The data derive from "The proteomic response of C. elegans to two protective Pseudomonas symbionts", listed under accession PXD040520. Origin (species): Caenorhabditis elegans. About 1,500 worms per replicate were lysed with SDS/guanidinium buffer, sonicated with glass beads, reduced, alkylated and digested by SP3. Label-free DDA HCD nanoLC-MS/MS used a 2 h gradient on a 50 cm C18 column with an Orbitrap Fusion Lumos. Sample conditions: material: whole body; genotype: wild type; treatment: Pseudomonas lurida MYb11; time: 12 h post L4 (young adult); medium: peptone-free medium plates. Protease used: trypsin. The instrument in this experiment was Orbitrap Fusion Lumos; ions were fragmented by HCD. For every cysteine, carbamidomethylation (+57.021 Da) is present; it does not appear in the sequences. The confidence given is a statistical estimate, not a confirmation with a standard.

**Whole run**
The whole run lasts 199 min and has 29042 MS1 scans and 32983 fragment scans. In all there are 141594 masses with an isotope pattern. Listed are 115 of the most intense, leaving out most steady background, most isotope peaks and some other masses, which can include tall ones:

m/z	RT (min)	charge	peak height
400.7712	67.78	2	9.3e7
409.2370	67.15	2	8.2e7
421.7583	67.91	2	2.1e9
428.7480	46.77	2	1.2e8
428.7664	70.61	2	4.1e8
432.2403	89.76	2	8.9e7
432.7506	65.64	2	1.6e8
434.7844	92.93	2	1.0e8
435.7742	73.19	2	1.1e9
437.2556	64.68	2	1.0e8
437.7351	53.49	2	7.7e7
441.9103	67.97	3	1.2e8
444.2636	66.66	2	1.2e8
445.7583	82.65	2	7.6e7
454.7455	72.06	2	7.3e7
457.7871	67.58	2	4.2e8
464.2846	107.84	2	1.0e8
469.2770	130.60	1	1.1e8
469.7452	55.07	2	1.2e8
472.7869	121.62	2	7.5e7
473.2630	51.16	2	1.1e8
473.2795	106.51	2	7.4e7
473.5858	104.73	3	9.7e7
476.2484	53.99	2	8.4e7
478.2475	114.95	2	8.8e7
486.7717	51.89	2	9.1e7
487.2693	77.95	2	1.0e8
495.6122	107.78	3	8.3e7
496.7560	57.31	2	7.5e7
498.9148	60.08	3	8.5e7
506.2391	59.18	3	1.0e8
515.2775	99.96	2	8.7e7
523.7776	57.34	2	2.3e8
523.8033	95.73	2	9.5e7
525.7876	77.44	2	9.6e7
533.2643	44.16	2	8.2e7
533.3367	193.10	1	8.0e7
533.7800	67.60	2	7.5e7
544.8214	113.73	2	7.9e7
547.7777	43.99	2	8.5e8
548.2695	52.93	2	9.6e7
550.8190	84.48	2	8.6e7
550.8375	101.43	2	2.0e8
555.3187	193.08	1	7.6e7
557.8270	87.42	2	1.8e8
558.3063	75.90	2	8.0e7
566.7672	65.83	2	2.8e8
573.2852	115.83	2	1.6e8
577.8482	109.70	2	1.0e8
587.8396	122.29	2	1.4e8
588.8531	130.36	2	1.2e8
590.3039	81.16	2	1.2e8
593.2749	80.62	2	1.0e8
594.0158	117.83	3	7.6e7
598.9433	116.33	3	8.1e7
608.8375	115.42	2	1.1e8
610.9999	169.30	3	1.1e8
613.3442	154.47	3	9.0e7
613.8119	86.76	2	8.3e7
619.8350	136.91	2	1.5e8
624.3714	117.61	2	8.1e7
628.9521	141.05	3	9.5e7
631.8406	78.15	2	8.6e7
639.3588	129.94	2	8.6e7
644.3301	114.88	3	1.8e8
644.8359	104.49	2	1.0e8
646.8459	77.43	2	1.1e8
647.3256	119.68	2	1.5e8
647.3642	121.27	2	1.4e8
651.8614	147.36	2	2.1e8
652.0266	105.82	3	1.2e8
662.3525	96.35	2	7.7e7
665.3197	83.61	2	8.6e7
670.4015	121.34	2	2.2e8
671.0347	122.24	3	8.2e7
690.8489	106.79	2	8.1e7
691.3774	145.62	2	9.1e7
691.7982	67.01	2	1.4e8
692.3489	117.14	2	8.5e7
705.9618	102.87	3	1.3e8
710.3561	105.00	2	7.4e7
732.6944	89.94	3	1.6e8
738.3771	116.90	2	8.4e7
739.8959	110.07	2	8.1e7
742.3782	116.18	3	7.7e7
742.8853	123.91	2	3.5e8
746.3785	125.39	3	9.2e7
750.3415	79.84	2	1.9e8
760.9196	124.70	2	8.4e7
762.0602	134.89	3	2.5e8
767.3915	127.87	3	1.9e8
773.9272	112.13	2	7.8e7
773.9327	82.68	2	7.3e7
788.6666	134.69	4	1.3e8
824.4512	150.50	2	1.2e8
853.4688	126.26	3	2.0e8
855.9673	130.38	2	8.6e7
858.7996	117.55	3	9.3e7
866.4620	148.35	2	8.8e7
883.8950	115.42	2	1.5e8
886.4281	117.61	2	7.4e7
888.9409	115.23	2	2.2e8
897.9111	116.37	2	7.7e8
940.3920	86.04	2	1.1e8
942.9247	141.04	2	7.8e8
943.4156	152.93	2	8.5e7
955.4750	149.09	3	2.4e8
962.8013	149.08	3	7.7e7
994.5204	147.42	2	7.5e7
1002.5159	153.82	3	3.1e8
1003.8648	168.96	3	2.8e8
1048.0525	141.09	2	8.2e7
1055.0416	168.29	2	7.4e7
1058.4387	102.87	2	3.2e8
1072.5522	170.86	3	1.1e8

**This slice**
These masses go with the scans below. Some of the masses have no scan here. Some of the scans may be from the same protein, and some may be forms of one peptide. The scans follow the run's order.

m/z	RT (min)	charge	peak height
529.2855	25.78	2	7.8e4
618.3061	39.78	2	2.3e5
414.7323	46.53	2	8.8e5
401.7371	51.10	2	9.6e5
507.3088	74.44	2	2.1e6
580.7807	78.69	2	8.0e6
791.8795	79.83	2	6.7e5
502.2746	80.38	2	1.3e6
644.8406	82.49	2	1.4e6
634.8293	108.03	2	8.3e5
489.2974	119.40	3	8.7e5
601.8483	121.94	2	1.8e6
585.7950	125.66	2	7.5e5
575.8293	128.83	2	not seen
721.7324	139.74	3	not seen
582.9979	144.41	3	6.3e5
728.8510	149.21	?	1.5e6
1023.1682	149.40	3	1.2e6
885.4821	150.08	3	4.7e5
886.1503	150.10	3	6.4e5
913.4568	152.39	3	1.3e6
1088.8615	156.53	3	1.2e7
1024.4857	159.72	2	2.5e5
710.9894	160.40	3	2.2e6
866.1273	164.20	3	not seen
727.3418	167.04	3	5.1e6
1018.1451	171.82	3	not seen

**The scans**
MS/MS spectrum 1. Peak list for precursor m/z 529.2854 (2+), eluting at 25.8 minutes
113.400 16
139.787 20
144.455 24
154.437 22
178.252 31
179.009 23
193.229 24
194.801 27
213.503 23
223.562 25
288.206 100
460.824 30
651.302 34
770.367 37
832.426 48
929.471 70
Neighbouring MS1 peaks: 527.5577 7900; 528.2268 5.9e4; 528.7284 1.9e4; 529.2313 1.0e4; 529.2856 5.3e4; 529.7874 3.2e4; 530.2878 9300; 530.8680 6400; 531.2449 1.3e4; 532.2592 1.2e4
Ions assigned:
- y2, 288.206
- y9, 929.471
- y8, 832.426
- b8, 770.367
Candidate sequences:
* KPAATGEDIR: good, 90%
Protein: Rieske domain-containing protein (CELE_F20D6.11, Q19655)

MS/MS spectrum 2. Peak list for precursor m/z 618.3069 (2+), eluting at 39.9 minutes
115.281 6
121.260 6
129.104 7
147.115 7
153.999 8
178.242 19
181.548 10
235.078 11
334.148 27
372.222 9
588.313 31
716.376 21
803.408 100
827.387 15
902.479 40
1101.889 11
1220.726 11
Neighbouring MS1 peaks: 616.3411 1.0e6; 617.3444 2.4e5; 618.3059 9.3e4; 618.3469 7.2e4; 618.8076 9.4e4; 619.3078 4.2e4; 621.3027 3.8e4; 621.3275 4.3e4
Ions assigned:
- y7, 803.408
- y8, 902.479
- y5, 588.313
- b3, 334.148
- y6, 716.376
- int SM[Oxidation], 235.078
Candidate sequences:
* VSM[Oxidation]VSQGENIR: good, 90%
Protein: Gelsolin-like protein 1 (gsnl-1, Q21253)

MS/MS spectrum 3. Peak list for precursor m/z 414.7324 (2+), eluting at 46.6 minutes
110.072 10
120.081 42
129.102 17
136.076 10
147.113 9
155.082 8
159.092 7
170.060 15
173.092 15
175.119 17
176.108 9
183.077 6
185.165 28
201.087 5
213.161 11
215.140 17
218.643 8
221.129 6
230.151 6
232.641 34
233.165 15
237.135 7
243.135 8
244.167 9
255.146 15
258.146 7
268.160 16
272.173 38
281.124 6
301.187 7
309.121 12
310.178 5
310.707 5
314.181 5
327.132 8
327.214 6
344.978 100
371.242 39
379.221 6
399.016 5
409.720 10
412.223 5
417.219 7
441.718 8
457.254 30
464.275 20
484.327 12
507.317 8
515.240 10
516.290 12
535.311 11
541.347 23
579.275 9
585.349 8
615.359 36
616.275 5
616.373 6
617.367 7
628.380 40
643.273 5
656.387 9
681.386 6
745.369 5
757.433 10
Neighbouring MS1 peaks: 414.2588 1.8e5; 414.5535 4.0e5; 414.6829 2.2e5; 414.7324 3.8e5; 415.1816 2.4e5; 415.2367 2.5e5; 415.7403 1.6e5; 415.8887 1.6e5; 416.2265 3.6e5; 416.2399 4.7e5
Ions assigned:
- y6, 628.380
- y3, 371.242
- y2, 272.173
- y5, 541.347
- y1, 175.119
- a2, 173.092
- y2-NH3, 255.146
- y4, 484.327
- b4-H2O, 327.132
- int SGI, 258.146
- b2-H2O, 183.077
- b2, 201.087
Candidate sequences:
* EASGIVPR: firm, 99%
Protein: NADH dehydrogenase [ubiquinone] 1 alpha subcomplex subunit 2 (ndua-2, Q9XWG2)
Probable second peptide in the scan: LEELTAKPNAR [z=3] - b2 243.135, y4 457.254, y5 585.349, y6 656.387, y7 757.433

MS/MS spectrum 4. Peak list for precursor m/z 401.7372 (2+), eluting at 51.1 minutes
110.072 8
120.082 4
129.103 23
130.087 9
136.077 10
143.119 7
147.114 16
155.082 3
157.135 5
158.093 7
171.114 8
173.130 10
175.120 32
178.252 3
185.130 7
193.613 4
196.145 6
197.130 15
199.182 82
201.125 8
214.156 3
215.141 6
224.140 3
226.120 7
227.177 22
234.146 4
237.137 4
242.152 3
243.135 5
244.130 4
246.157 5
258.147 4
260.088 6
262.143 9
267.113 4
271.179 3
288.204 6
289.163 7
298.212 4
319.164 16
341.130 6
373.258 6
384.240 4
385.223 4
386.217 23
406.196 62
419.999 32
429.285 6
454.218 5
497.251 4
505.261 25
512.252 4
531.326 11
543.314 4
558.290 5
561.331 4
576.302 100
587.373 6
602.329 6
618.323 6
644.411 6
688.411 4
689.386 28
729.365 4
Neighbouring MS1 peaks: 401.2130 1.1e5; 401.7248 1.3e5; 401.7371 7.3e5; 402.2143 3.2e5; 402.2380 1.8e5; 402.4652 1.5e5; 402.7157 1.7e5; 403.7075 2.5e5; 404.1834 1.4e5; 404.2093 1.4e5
Ions assigned:
- y6, 576.302
- a2, 199.182
- y4, 406.196
- y7, 689.386
- y5, 505.261
- y1-H2O, 129.103
- b2, 227.177
- y1, 147.114
- y3, 319.164
- y1-NH3, 130.087
- y2, 262.143
- int AV, 171.114
- int AV-CO, 143.119
- int LA, 185.130
- int SGD, 260.088
- int LA-CO, 157.135
- y6-H2O, 558.290
- int AVS, 258.147
- b3, 298.212
- y2-H2O, 244.130
Candidate sequences:
* LLAVSGDK: firm, 99%
Protein: Coronin-7 (pod-1, K8ESK9)

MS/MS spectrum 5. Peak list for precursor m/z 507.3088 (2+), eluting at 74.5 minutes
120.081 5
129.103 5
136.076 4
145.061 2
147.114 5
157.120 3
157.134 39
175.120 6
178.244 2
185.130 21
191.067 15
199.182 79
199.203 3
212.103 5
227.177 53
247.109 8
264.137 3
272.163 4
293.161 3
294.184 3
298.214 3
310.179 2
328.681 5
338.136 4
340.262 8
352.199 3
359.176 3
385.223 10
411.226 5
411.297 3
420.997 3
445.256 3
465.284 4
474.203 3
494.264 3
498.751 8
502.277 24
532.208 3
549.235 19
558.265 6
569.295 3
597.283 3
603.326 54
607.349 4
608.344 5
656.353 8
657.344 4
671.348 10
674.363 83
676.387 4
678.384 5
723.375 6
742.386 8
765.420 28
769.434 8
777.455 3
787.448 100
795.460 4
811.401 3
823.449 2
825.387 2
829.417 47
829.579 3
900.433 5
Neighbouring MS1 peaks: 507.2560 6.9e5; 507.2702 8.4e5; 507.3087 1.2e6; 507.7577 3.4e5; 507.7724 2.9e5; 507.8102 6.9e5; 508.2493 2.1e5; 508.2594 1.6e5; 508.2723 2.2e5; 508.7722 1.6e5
Ions assigned:
- y8, 787.448
- y7, 674.363
- a2, 199.182
- y6, 603.326
- b2, 227.177
- y5, 502.277
- y8-H2O(2+), 385.223
- y7-H2O, 656.353
- y8-H2O, 769.434
- b3, 340.262
- y1, 175.120
- y7-H2O(2+), 328.681
- y4, 445.256
- y6-H2O(2+), 293.161
- int IIA, 298.214
- b4, 411.297
Candidate sequences:
* LIIATGGNVR: firm, 99%
Protein: Rieske domain-containing protein (CELE_F20D6.11, Q19655)
Probable second peptide in the scan: ALSALM[Oxidation]TYK [z=2] - y1 147.114, b2 185.130, b3 272.163, y2 310.179, y3 411.226, y4 558.265, y5 671.348, y6 742.386, y7 829.417

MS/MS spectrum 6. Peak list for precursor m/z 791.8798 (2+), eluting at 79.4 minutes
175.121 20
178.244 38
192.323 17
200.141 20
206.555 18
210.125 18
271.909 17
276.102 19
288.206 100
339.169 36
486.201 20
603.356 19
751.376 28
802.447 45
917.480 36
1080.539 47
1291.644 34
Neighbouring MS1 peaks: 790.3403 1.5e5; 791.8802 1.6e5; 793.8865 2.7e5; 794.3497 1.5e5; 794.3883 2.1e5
Ions assigned:
- y2, 288.206
- y9, 1080.539
- y7, 802.447
- b3-NH3, 339.169
- y8, 917.480
- y11-CH4SO, 1291.644
- a2, 200.141
- b4-NH3, 486.201
- y1, 175.121
- y5, 603.356
- int QM[Oxidation], 276.102
- b2-H2O, 210.125
Candidate sequences:
* QVQM[Oxidation]YDAQTVDLR: firm, 99%
Protein: Coronin-7 (pod-1, K8ESK9)

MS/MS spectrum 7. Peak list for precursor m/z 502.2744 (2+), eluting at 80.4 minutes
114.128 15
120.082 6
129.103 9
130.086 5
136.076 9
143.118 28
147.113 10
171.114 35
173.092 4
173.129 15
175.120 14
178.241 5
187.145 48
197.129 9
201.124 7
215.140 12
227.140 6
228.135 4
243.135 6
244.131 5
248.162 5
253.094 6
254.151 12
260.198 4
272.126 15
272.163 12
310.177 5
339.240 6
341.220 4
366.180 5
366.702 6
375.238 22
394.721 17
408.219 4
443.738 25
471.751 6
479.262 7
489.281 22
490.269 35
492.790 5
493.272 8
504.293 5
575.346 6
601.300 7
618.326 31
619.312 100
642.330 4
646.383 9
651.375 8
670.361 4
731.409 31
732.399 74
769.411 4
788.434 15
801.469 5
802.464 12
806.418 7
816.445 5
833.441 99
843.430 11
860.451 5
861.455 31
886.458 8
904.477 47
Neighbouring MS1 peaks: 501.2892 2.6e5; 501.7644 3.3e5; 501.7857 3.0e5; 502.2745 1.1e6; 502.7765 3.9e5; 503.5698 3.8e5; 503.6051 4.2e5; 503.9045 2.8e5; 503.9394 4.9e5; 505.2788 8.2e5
Ions assigned:
- y5, 619.312
- y7, 833.441
- y6, 732.399
- int TL-CO, 187.145
- y8, 904.477
- b2, 171.114
- y4, 490.269
- a2, 143.118
- y8-H2O(2+), 443.738
- y3, 375.238
- int LS-CO, 173.129
- y1, 175.120
- b3, 272.163
- int TL, 215.140
- b3-H2O, 254.151
- int TL-H2O, 197.129
- y8-H2O, 886.458
- precursor-H2O(2+), 493.272
- y5-H2O, 601.300
- int LS, 201.124
- int LE, 243.135
- y6(2+), 366.702
- int AT, 173.092
- y7-H2O(2+), 408.219
Candidate sequences:
* VATLEDLSR: firm, 99%
Protein: NADH dehydrogenase [ubiquinone] 1 alpha subcomplex subunit 2 (ndua-2, Q9XWG2)

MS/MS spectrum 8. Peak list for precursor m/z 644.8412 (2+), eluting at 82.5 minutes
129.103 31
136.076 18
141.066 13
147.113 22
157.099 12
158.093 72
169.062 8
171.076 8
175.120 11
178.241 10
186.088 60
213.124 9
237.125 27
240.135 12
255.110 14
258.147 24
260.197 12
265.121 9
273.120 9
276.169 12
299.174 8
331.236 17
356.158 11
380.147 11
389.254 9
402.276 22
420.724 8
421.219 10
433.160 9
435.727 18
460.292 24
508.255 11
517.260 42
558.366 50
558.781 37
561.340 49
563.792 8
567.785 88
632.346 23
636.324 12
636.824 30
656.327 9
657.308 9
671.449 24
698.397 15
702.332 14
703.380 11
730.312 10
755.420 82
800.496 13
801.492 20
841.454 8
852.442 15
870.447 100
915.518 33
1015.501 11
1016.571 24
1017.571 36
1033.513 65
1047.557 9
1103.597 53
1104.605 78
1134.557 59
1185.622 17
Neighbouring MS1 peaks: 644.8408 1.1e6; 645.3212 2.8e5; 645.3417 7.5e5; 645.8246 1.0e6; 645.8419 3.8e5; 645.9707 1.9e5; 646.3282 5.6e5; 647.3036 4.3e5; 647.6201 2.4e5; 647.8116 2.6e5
Ions assigned:
- a2, 158.093
- b2, 186.088
- y11, 1103.597
- y6, 558.366
- y9, 915.518
- y1-H2O, 129.103
- y10, 1016.571
- y7, 671.449
- y1, 147.113
- y4, 402.276
- y3, 331.236
- b3-H2O, 255.110
- y8, 800.496
- y2, 260.197
- precursor-NH3(2+), 636.324
- b4-H2O, 356.158
- b3, 273.120
- int STDE, 433.160
- int GVAA, 299.174
- b2-NH3, 169.062
Candidate sequences:
* NASTDEIGVAAIK: firm, 99%
Protein: Gelsolin-like protein 1 (gsnl-1, Q21253)

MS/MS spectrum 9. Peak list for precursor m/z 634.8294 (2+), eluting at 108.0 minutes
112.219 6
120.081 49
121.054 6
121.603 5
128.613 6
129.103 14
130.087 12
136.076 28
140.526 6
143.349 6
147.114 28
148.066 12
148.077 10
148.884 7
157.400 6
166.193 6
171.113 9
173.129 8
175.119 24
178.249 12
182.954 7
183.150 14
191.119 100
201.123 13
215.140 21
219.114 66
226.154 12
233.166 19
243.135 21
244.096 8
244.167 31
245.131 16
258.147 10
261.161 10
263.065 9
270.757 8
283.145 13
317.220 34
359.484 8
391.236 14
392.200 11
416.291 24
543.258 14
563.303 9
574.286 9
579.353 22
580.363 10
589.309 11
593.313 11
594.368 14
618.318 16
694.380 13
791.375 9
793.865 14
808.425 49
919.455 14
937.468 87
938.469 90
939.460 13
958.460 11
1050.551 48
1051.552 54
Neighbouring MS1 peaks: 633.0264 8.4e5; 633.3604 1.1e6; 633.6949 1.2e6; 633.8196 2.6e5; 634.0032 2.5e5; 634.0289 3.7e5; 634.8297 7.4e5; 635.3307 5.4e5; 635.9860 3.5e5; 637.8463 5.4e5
Ions assigned:
- a2, 191.119
- y8 iso1, 938.469
- y8, 937.468
- b2, 219.114
- y9 iso1, 1051.552
- y7, 808.425
- imm. F, 120.081
- y9, 1050.551
- y3, 317.220
- imm. Y, 136.076
- y1, 147.114
- y4, 416.291
- y5, 579.353
- int IE-CO, 215.140
- int IE, 243.135
- int FI-CO, 233.166
- y1-H2O, 129.103
- y8-H2O, 919.455
- y6, 694.380
- y1-NH3, 130.087
- int FI, 261.161
- int GI, 171.113
- int EN, 244.096
Candidate sequences:
* AFIENDYVGIK: firm, 99%
Protein: NADH dehydrogenase [ubiquinone] 1 alpha subcomplex subunit 2 (ndua-2, Q9XWG2)

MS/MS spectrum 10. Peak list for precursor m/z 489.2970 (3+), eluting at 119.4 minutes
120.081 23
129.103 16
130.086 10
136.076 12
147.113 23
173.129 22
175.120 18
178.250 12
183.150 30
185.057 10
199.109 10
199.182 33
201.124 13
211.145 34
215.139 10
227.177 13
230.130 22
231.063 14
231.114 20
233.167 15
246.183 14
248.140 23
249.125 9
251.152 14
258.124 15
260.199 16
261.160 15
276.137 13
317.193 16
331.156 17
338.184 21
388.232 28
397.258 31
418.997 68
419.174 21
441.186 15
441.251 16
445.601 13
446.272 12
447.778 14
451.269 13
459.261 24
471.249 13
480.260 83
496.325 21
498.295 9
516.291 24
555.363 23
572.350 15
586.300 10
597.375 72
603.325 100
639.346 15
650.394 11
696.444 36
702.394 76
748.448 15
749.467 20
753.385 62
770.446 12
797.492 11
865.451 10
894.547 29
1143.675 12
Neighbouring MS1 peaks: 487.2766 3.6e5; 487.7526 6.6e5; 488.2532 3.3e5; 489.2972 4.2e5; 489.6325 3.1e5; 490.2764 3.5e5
Ions assigned:
- y5, 597.375
- y6, 696.444
- b2, 211.145
- y3, 397.258
- a2, 183.150
- y8, 894.547
- int PLFT, 459.261
- y1, 147.113
- imm. F, 120.081
- int TVH, 338.184
- y4, 496.325
- y2, 260.199
- y1-H2O, 129.103
- b5, 572.350
- y8(2+), 447.778
- int TVHI, 451.269
- b7, 770.446
- y7, 797.492
- y1-NH3, 130.086
- y9(2+), 498.295
Candidate sequences:
* IPLFTPTVTVHIK: firm, 99%
Protein: Nucleolar protein 6 (nol-6, Q95XY4)

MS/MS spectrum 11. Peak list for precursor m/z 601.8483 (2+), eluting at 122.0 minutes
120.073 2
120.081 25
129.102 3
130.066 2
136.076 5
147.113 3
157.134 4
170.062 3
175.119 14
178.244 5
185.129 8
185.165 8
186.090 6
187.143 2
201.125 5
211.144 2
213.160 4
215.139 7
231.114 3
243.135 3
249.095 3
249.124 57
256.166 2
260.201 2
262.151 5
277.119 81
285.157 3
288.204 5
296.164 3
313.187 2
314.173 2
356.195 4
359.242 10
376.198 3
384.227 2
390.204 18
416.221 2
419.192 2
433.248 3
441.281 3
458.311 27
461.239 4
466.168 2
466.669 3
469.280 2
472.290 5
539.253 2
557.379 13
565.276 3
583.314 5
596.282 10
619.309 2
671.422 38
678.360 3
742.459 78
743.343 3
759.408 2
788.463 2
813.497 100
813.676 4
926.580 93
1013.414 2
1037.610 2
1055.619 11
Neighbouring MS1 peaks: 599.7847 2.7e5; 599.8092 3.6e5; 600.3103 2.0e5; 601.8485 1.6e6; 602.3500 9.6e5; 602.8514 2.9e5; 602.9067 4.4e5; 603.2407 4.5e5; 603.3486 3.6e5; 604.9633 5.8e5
Ions assigned:
- y8, 813.497
- y9, 926.580
- b2, 277.119
- y7, 742.459
- a2, 249.124
- y6, 671.422
- y4, 458.311
- imm. F, 120.081
- b3, 390.204
- y1, 175.119
- y5, 557.379
- y10, 1055.619
- y3, 359.242
- int LA, 185.129
- int EL-CO, 215.139
- int AN, 186.090
- y2, 288.204
- int LA-CO, 157.134
- int AANV, 356.195
- b4, 461.239
- int ANV, 285.157
- a4, 433.248
- y4-NH3, 441.281
- int EL, 243.135
- int ELA-H2O, 296.164
- int ELA, 314.173
- y10-H2O, 1037.610
- int ANVV, 384.227
- int NVV, 313.187
- int LAA, 256.166
Candidate sequences:
* FELAANVVALR: firm, 99%
Protein: Rieske domain-containing protein (CELE_F20D6.11, Q19655)

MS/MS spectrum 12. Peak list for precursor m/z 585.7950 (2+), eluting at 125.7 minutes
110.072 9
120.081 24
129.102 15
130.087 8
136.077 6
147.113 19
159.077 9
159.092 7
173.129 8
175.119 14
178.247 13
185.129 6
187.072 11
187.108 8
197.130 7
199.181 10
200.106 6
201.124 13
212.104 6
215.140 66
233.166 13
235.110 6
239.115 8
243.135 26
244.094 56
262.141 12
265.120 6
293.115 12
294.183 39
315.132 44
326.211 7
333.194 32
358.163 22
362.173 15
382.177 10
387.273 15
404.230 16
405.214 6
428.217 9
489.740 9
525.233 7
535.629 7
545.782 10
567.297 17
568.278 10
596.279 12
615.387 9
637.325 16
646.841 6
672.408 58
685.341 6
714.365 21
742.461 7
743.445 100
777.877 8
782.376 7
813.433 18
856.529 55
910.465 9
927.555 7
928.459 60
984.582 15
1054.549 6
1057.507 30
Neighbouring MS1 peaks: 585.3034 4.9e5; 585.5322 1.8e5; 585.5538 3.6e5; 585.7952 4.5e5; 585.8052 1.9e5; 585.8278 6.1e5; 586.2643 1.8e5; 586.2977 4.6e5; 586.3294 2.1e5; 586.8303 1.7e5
Ions assigned:
- a2, 215.140
- y7, 928.459
- y2, 333.194
- y8, 1057.507
- b2, 243.135
- imm. F, 120.081
- b3, 358.163
- y5, 714.365
- y1, 147.113
- y6, 813.433
- y4, 567.297
- y3, 404.230
- y1-H2O, 129.102
- int DVF, 362.173
- int FYA, 382.177
- y1-NH3, 130.087
- imm. W, 159.092
- imm. Y, 136.077
Candidate sequences:
* LEDVFYAWK: firm, 99%
Protein: Sugar phosphate transporter domain-containing protein (C29H12.2, Q18315)

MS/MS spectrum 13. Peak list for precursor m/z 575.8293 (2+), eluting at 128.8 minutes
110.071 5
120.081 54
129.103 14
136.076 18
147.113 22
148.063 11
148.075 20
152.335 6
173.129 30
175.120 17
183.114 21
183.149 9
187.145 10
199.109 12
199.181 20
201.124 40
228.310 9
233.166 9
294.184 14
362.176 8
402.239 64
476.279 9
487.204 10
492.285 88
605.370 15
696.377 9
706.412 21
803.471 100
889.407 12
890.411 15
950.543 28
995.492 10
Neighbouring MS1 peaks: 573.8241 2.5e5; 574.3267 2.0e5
Ions assigned:
- y7, 803.471
- y4, 492.285
- y7(2+), 402.239
- imm. F, 120.081
- b2, 201.124
- a2, 173.129
- y8, 950.543
- y1, 147.113
- y6, 706.412
- b2-H2O, 183.114
- y5, 605.370
- y2, 294.184
- y1-H2O, 129.103
- int PT, 199.109
Candidate sequences:
* VTFPTIPTFK: firm, 99%
Protein: ShKT domain-containing protein (CELE_T28H10.2, Q22857)

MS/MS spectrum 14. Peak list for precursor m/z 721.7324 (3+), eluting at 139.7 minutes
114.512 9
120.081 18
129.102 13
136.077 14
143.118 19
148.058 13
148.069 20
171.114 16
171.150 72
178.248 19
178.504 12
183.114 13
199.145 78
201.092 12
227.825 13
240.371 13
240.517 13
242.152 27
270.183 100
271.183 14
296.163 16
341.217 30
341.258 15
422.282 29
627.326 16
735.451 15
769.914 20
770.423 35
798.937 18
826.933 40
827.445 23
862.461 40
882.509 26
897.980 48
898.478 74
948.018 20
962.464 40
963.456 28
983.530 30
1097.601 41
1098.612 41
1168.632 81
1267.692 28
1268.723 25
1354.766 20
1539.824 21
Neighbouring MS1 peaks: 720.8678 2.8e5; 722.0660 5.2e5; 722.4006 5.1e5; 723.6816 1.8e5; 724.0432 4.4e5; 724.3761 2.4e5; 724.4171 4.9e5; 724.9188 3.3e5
Ions assigned:
- b3, 270.183
- y10, 1168.632
- b2, 199.145
- y18(2+) iso1, 898.478
- a2, 171.150
- y18(2+), 897.980
- y9 iso1, 1098.612
- y9, 1097.601
- y17(2+), 862.461
- y16(2+), 826.933
- int VAVA, 341.217
- y3, 422.282
- y11, 1267.692
- int AVA, 242.152
- y7, 882.509
- y14(2+), 769.914
- int VA-CO, 143.118
- imm. F, 120.081
- int VA, 171.114
- y6, 735.451
- y1-H2O, 129.102
Candidate sequences:
* VVAVAAGGPSSVASQFAEIFKK: firm, 99%
Protein: Rieske domain-containing protein (CELE_F20D6.11, Q19655)

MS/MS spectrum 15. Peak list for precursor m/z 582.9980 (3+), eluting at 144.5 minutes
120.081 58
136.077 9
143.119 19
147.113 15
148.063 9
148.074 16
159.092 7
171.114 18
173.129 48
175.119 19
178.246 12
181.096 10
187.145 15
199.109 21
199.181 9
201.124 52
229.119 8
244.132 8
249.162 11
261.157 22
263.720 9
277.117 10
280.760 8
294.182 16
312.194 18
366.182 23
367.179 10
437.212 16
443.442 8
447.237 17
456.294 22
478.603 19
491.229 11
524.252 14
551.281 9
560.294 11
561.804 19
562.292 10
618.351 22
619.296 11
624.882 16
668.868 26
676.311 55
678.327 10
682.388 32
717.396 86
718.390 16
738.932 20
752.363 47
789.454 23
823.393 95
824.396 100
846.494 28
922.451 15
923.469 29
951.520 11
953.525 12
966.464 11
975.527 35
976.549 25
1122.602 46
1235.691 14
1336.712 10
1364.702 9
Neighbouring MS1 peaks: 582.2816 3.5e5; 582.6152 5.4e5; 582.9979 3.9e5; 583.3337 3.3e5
Ions assigned:
- y12(2+), 717.396
- imm. F, 120.081
- b2, 201.124
- a2, 173.129
- y9, 1122.602
- y8, 975.527
- y6-NH3, 682.388
- y7, 846.494
- y11(2+), 668.868
- y4, 456.294
- y10(2+), 618.351
- y1, 175.119
- y9(2+), 561.804
- y12(3+), 478.603
- int IPT, 312.194
- int IPT-H2O, 294.182
- y10, 1235.691
- y11, 1336.712
Candidate sequences:
* SLIPTIFEFDKPIAR: firm, 99%
Protein: Uncharacterized protein EEED8.3 (EEED8.3, Q09294)

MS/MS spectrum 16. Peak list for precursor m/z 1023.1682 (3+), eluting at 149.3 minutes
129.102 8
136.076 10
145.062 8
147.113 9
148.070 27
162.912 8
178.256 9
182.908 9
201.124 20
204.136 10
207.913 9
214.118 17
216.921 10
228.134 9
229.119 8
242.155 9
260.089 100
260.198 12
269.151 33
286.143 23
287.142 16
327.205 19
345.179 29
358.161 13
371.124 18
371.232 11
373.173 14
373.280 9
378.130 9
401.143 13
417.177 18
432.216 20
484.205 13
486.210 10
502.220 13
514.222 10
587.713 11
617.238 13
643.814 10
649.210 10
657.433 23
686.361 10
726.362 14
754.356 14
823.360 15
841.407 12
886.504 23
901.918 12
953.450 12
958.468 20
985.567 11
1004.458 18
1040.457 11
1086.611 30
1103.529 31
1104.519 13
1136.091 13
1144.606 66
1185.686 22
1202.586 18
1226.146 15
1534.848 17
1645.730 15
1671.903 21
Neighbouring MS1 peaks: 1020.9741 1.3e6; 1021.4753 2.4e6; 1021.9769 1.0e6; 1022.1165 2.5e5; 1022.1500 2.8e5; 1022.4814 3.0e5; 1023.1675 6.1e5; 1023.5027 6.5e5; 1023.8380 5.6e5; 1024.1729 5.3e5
Ions assigned:
- b3, 260.089
- y21(2+), 1144.606
- y10, 1086.611
- a4, 345.179
- y6, 657.433
- int GDI, 286.143
- y8, 886.504
- y11, 1185.686
- y15, 1671.903
- int SL, 201.124
- int PGFD, 417.177
- y14, 1534.848
- int VN, 214.118
- y22(2+), 1226.146
- b4, 373.173
- y21-NH3(2+), 1136.091
- int NDGN, 401.143
- b5-H2O, 484.205
- b6, 617.238
- int DIE, 358.161
- b5, 502.220
- y2, 260.198
- y9, 985.567
- imm. Y, 136.076
- y1, 147.113
- y3, 373.280
- int NL, 228.134
- int DI, 229.119
- y1-H2O, 129.102
- b2, 145.062
Candidate sequences:
* SGDIEDYPGFDSLHSYVVTVNDGNLIIK: firm, 99%
Protein: Rieske domain-containing protein (CELE_F20D6.11, Q19655)

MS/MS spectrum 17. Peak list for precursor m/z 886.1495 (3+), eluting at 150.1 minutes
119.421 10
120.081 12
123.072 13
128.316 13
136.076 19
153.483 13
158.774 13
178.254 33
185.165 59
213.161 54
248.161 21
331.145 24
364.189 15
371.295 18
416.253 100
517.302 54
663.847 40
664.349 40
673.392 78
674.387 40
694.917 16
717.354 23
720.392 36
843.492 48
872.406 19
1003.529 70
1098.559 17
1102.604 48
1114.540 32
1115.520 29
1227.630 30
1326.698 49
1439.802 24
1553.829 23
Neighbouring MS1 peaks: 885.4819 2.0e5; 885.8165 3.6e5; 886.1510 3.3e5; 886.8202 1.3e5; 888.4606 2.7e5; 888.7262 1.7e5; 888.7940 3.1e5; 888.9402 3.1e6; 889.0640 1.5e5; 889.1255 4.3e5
Ions assigned:
- y4, 416.253
- y7, 673.392
- y10, 1003.529
- a2, 185.165
- y5, 517.302
- b2, 213.161
- b12, 1326.698
- y11, 1102.604
- y9, 843.492
- b12(2+) iso1, 664.349
- b12(2+), 663.847
- b13(2+), 720.392
- int CGI, 331.145
- y2, 248.161
Candidate sequences:
* VILEN[Deamidated]GKELDVDLLVCGIGVTPATK picked at isotope +2: good, 90%
Protein: Rieske domain-containing protein (CELE_F20D6.11, Q19655)

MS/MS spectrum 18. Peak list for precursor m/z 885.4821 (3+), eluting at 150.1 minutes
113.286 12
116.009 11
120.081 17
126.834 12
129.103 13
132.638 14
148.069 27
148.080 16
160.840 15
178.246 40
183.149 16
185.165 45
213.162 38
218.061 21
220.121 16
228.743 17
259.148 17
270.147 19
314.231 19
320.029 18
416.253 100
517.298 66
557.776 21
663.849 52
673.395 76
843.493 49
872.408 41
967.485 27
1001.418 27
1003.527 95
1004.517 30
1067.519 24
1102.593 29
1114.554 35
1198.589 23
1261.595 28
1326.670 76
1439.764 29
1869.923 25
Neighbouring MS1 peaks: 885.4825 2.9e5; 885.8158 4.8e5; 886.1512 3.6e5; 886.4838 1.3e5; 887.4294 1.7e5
Ions assigned:
- y4, 416.253
- y10, 1003.527
- y7, 673.395
- b12, 1326.670
- y5, 517.298
- b12(2+), 663.849
- y9, 843.493
- a2, 185.165
- b2, 213.162
- y11, 1102.593
- b13, 1439.764
- int CG, 218.061
- int TPA, 270.147
- y5(2+), 259.148
- y1-H2O, 129.103
Candidate sequences:
* VILEN[Deamidated]GKELDVDLLVCGIGVTPATK: good, 90%
Protein: Rieske domain-containing protein (CELE_F20D6.11, Q19655)

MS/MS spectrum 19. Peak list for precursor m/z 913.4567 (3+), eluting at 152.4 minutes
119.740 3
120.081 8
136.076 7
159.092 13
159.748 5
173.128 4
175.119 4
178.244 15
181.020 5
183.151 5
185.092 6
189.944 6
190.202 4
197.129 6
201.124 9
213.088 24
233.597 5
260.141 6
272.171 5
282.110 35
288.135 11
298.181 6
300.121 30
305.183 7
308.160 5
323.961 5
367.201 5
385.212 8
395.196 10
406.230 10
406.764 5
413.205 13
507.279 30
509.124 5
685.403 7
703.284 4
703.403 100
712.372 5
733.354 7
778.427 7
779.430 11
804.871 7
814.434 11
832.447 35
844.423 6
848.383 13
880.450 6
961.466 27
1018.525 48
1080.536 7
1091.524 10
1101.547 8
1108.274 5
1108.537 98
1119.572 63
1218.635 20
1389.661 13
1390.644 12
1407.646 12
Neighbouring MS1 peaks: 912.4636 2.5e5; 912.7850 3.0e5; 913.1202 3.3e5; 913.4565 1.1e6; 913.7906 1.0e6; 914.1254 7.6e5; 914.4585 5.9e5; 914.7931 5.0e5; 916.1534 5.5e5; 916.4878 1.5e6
Ions assigned:
- y7, 703.403
- b9, 1108.537
- y10, 1119.572
- y9, 1018.525
- int PDS-H2O, 282.110
- y8, 832.447
- int PDS, 300.121
- y5, 507.279
- b8, 961.466
- int PD, 213.088
- y11, 1218.635
- imm. W, 159.092
- int PDSL, 413.205
- b7, 848.383
- b12, 1407.646
- int TW, 288.135
- y8-H2O, 814.434
- y4, 406.230
- int SL, 201.124
- imm. F, 120.081
- a9, 1080.536
- b6, 733.354
- y3, 305.183
- int PV, 197.129
- y16-H2O(2+), 880.450
- int PD-CO, 185.092
- int TW-CO, 260.141
- int SL-CO, 173.128
Candidate sequences:
* KDVFQDDLFPDSLVTWEPVTTGTK: firm, 99%
Protein: Coronin-7 (pod-1, K8ESK9)

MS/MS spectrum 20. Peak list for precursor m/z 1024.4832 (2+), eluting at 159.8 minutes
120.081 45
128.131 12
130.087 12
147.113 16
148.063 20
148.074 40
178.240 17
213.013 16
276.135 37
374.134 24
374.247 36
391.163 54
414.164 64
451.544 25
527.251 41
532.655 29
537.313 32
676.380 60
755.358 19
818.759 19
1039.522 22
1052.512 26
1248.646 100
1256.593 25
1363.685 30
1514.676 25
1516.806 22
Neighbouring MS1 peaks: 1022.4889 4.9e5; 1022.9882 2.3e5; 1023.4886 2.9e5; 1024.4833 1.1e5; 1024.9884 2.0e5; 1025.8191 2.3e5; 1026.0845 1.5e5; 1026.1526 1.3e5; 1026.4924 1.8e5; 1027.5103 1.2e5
Ions assigned:
- y11, 1248.646
- b3, 391.163
- imm. F, 120.081
- b2, 276.135
- y12, 1363.685
- y9, 1052.512
- b3-NH3, 374.134
- y1, 147.113
- y1-NH3, 130.087
Candidate sequences:
* FQDFFDPVANTIDDIYK: good, 90%
Protein: Structural maintenance of chromosomes protein 1 (him-1, O01789)

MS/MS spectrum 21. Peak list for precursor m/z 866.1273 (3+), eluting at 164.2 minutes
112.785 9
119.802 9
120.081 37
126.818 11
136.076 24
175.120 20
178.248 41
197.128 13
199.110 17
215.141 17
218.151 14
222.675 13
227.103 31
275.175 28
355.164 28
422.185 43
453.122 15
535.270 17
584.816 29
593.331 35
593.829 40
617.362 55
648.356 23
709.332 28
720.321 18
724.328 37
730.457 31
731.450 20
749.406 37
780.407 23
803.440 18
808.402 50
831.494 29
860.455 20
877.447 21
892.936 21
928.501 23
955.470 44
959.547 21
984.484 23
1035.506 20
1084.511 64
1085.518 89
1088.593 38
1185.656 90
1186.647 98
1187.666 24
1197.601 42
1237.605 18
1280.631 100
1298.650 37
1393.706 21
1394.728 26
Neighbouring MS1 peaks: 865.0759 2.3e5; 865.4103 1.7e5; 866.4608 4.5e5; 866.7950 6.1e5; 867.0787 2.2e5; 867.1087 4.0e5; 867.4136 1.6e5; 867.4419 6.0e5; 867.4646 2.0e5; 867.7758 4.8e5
Ions assigned:
- b11-H2O, 1280.631
- y12, 1185.656
- b9, 1084.511
- y7, 617.362
- b7, 808.402
- b8, 955.470
- b10, 1197.601
- y12(2+) iso1, 593.829
- y11, 1088.593
- imm. F, 120.081
- b11, 1298.650
- y12(2+), 593.331
- int PE, 227.103
- y8, 730.457
- y9, 831.494
- y12-NH3(2+), 584.816
- b6(2+), 355.164
- b6, 709.332
- y3, 275.175
- imm. Y, 136.076
- a7, 780.407
- y10, 959.547
- b12-H2O, 1393.706
- precursor-NH3(3+), 860.455
- int LT, 215.141
- int PE-CO, 199.110
- y2, 218.151
- int LT-H2O, 197.128
Candidate sequences:
* [Gln->pyro-Glu]-QPYLSHVFELTLPEQTLGATIGAK: firm, 99%
Protein: Coronin-7 (pod-1, K8ESK9)

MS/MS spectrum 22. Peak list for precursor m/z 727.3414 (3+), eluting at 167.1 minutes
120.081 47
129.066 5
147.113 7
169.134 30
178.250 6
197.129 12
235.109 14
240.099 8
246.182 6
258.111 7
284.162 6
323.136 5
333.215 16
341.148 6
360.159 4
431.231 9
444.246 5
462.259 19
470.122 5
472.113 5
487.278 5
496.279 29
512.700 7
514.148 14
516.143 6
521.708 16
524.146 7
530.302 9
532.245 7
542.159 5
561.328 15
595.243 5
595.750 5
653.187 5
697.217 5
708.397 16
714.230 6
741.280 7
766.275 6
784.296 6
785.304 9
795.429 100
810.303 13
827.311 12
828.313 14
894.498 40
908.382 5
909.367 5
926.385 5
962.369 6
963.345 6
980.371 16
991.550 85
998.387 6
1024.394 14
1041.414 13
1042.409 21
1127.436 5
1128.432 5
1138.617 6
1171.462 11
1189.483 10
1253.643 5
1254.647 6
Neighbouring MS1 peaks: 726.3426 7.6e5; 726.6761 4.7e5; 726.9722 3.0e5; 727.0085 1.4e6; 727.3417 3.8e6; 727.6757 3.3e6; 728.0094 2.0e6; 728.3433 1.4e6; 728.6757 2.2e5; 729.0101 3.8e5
Ions assigned: -
Candidate sequences: no peptide assigned

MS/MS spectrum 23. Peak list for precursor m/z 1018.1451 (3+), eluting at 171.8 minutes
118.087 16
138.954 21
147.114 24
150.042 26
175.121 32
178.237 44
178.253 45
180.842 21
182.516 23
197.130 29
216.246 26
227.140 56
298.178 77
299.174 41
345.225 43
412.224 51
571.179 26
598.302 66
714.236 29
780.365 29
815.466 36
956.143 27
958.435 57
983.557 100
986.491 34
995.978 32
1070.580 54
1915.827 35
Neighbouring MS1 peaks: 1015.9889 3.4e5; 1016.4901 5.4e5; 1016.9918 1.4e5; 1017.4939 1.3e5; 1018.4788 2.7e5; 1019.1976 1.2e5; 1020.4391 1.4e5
Ions assigned:
- y9, 983.557
- b3, 298.178
- b5, 598.302
- y17(2+), 958.435
- b2, 227.140
- y10, 1070.580
- b4, 412.224
- y3, 345.225
- int LAN, 299.174
- y7, 815.466
- y17, 1915.827
- y1, 175.121
- int PV, 197.130
Candidate sequences:
* [Acetyl]-ALANWLTPVEPECDNDDSPAVEEILGR: good, 90%
Protein: Rieske domain-containing protein (CELE_F20D6.11, Q19655)

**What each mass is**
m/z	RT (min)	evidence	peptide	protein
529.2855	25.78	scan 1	KPAATGEDIR	Rieske domain-containing protein (Q19655)
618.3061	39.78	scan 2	VSM[Oxidation]VSQGENIR	gsnl-1
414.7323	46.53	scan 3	EASGIVPR	ndua-2
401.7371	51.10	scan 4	LLAVSGDK	pod-1
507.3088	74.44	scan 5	LIIATGGNVR	Rieske domain-containing protein (Q19655)
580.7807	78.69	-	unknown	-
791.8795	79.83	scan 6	QVQM[Oxidation]YDAQTVDLR	pod-1
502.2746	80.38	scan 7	VATLEDLSR	ndua-2
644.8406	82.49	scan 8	NASTDEIGVAAIK	gsnl-1
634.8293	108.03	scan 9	AFIENDYVGIK	ndua-2
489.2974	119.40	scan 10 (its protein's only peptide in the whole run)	IPLFTPTVTVHIK	nol-6 (rests on one peptide)
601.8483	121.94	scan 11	FELAANVVALR	Rieske domain-containing protein (Q19655)
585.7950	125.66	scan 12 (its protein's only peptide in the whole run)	LEDVFYAWK	C29H12.2 (rests on one peptide)
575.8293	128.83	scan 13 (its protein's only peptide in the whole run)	VTFPTIPTFK	ShKT domain-containing protein (Q22857) (rests on one peptide)
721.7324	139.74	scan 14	VVAVAAGGPSSVASQFAEIFKK	Rieske domain-containing protein (Q19655)
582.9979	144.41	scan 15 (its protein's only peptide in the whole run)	SLIPTIFEFDKPIAR	EEED8.3 (rests on one peptide)
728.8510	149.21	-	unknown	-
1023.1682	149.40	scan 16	SGDIEDYPGFDSLHSYVVTVNDGNLIIK	Rieske domain-containing protein (Q19655)
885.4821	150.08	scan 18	VILEN[Deamidated]GKELDVDLLVCGIGVTPATK	Rieske domain-containing protein (Q19655)
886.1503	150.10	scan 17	VILEN[Deamidated]GKELDVDLLVCGIGVTPATK picked at isotope +2	Rieske domain-containing protein (Q19655)
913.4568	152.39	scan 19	KDVFQDDLFPDSLVTWEPVTTGTK	pod-1
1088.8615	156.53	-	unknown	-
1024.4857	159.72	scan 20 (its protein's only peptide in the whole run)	FQDFFDPVANTIDDIYK	him-1 (rests on one peptide)
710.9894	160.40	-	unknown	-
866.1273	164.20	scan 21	[Gln->pyro-Glu]-QPYLSHVFELTLPEQTLGATIGAK	pod-1
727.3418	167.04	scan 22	unknown	-
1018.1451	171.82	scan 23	[Acetyl]-ALANWLTPVEPECDNDDSPAVEEILGR	Rieske domain-containing protein (Q19655)

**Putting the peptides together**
- Scans 1, 5, 11, 14, 16, 17, 18 and 23: 7 peptides of Rieske domain-containing protein (CELE_F20D6.11, Q19655). These scans cover residues 2-28, 93-120, 190-199, 243-252, 340-350, 360-384 and 506-527 of its 549 residues.
- Scans 2 and 8: 2 peptides of Gelsolin-like protein 1 (gsnl-1, Q21253). These scans cover residues 66-78 and 265-275 of its 475 residues.
- Scans 3, 7 and 9: 3 peptides of NADH dehydrogenase [ubiquinone] 1 alpha subcomplex subunit 2 (ndua-2, Q9XWG2). These scans cover residues 29-39, 51-58 and 70-78 of its 92 residues.
- Scans 4, 6, 19 and 21: 4 peptides of Coronin-7 (pod-1, K8ESK9). These scans cover residues 228-235, 340-363, 837-849 and 949-972 of its 1136 residues.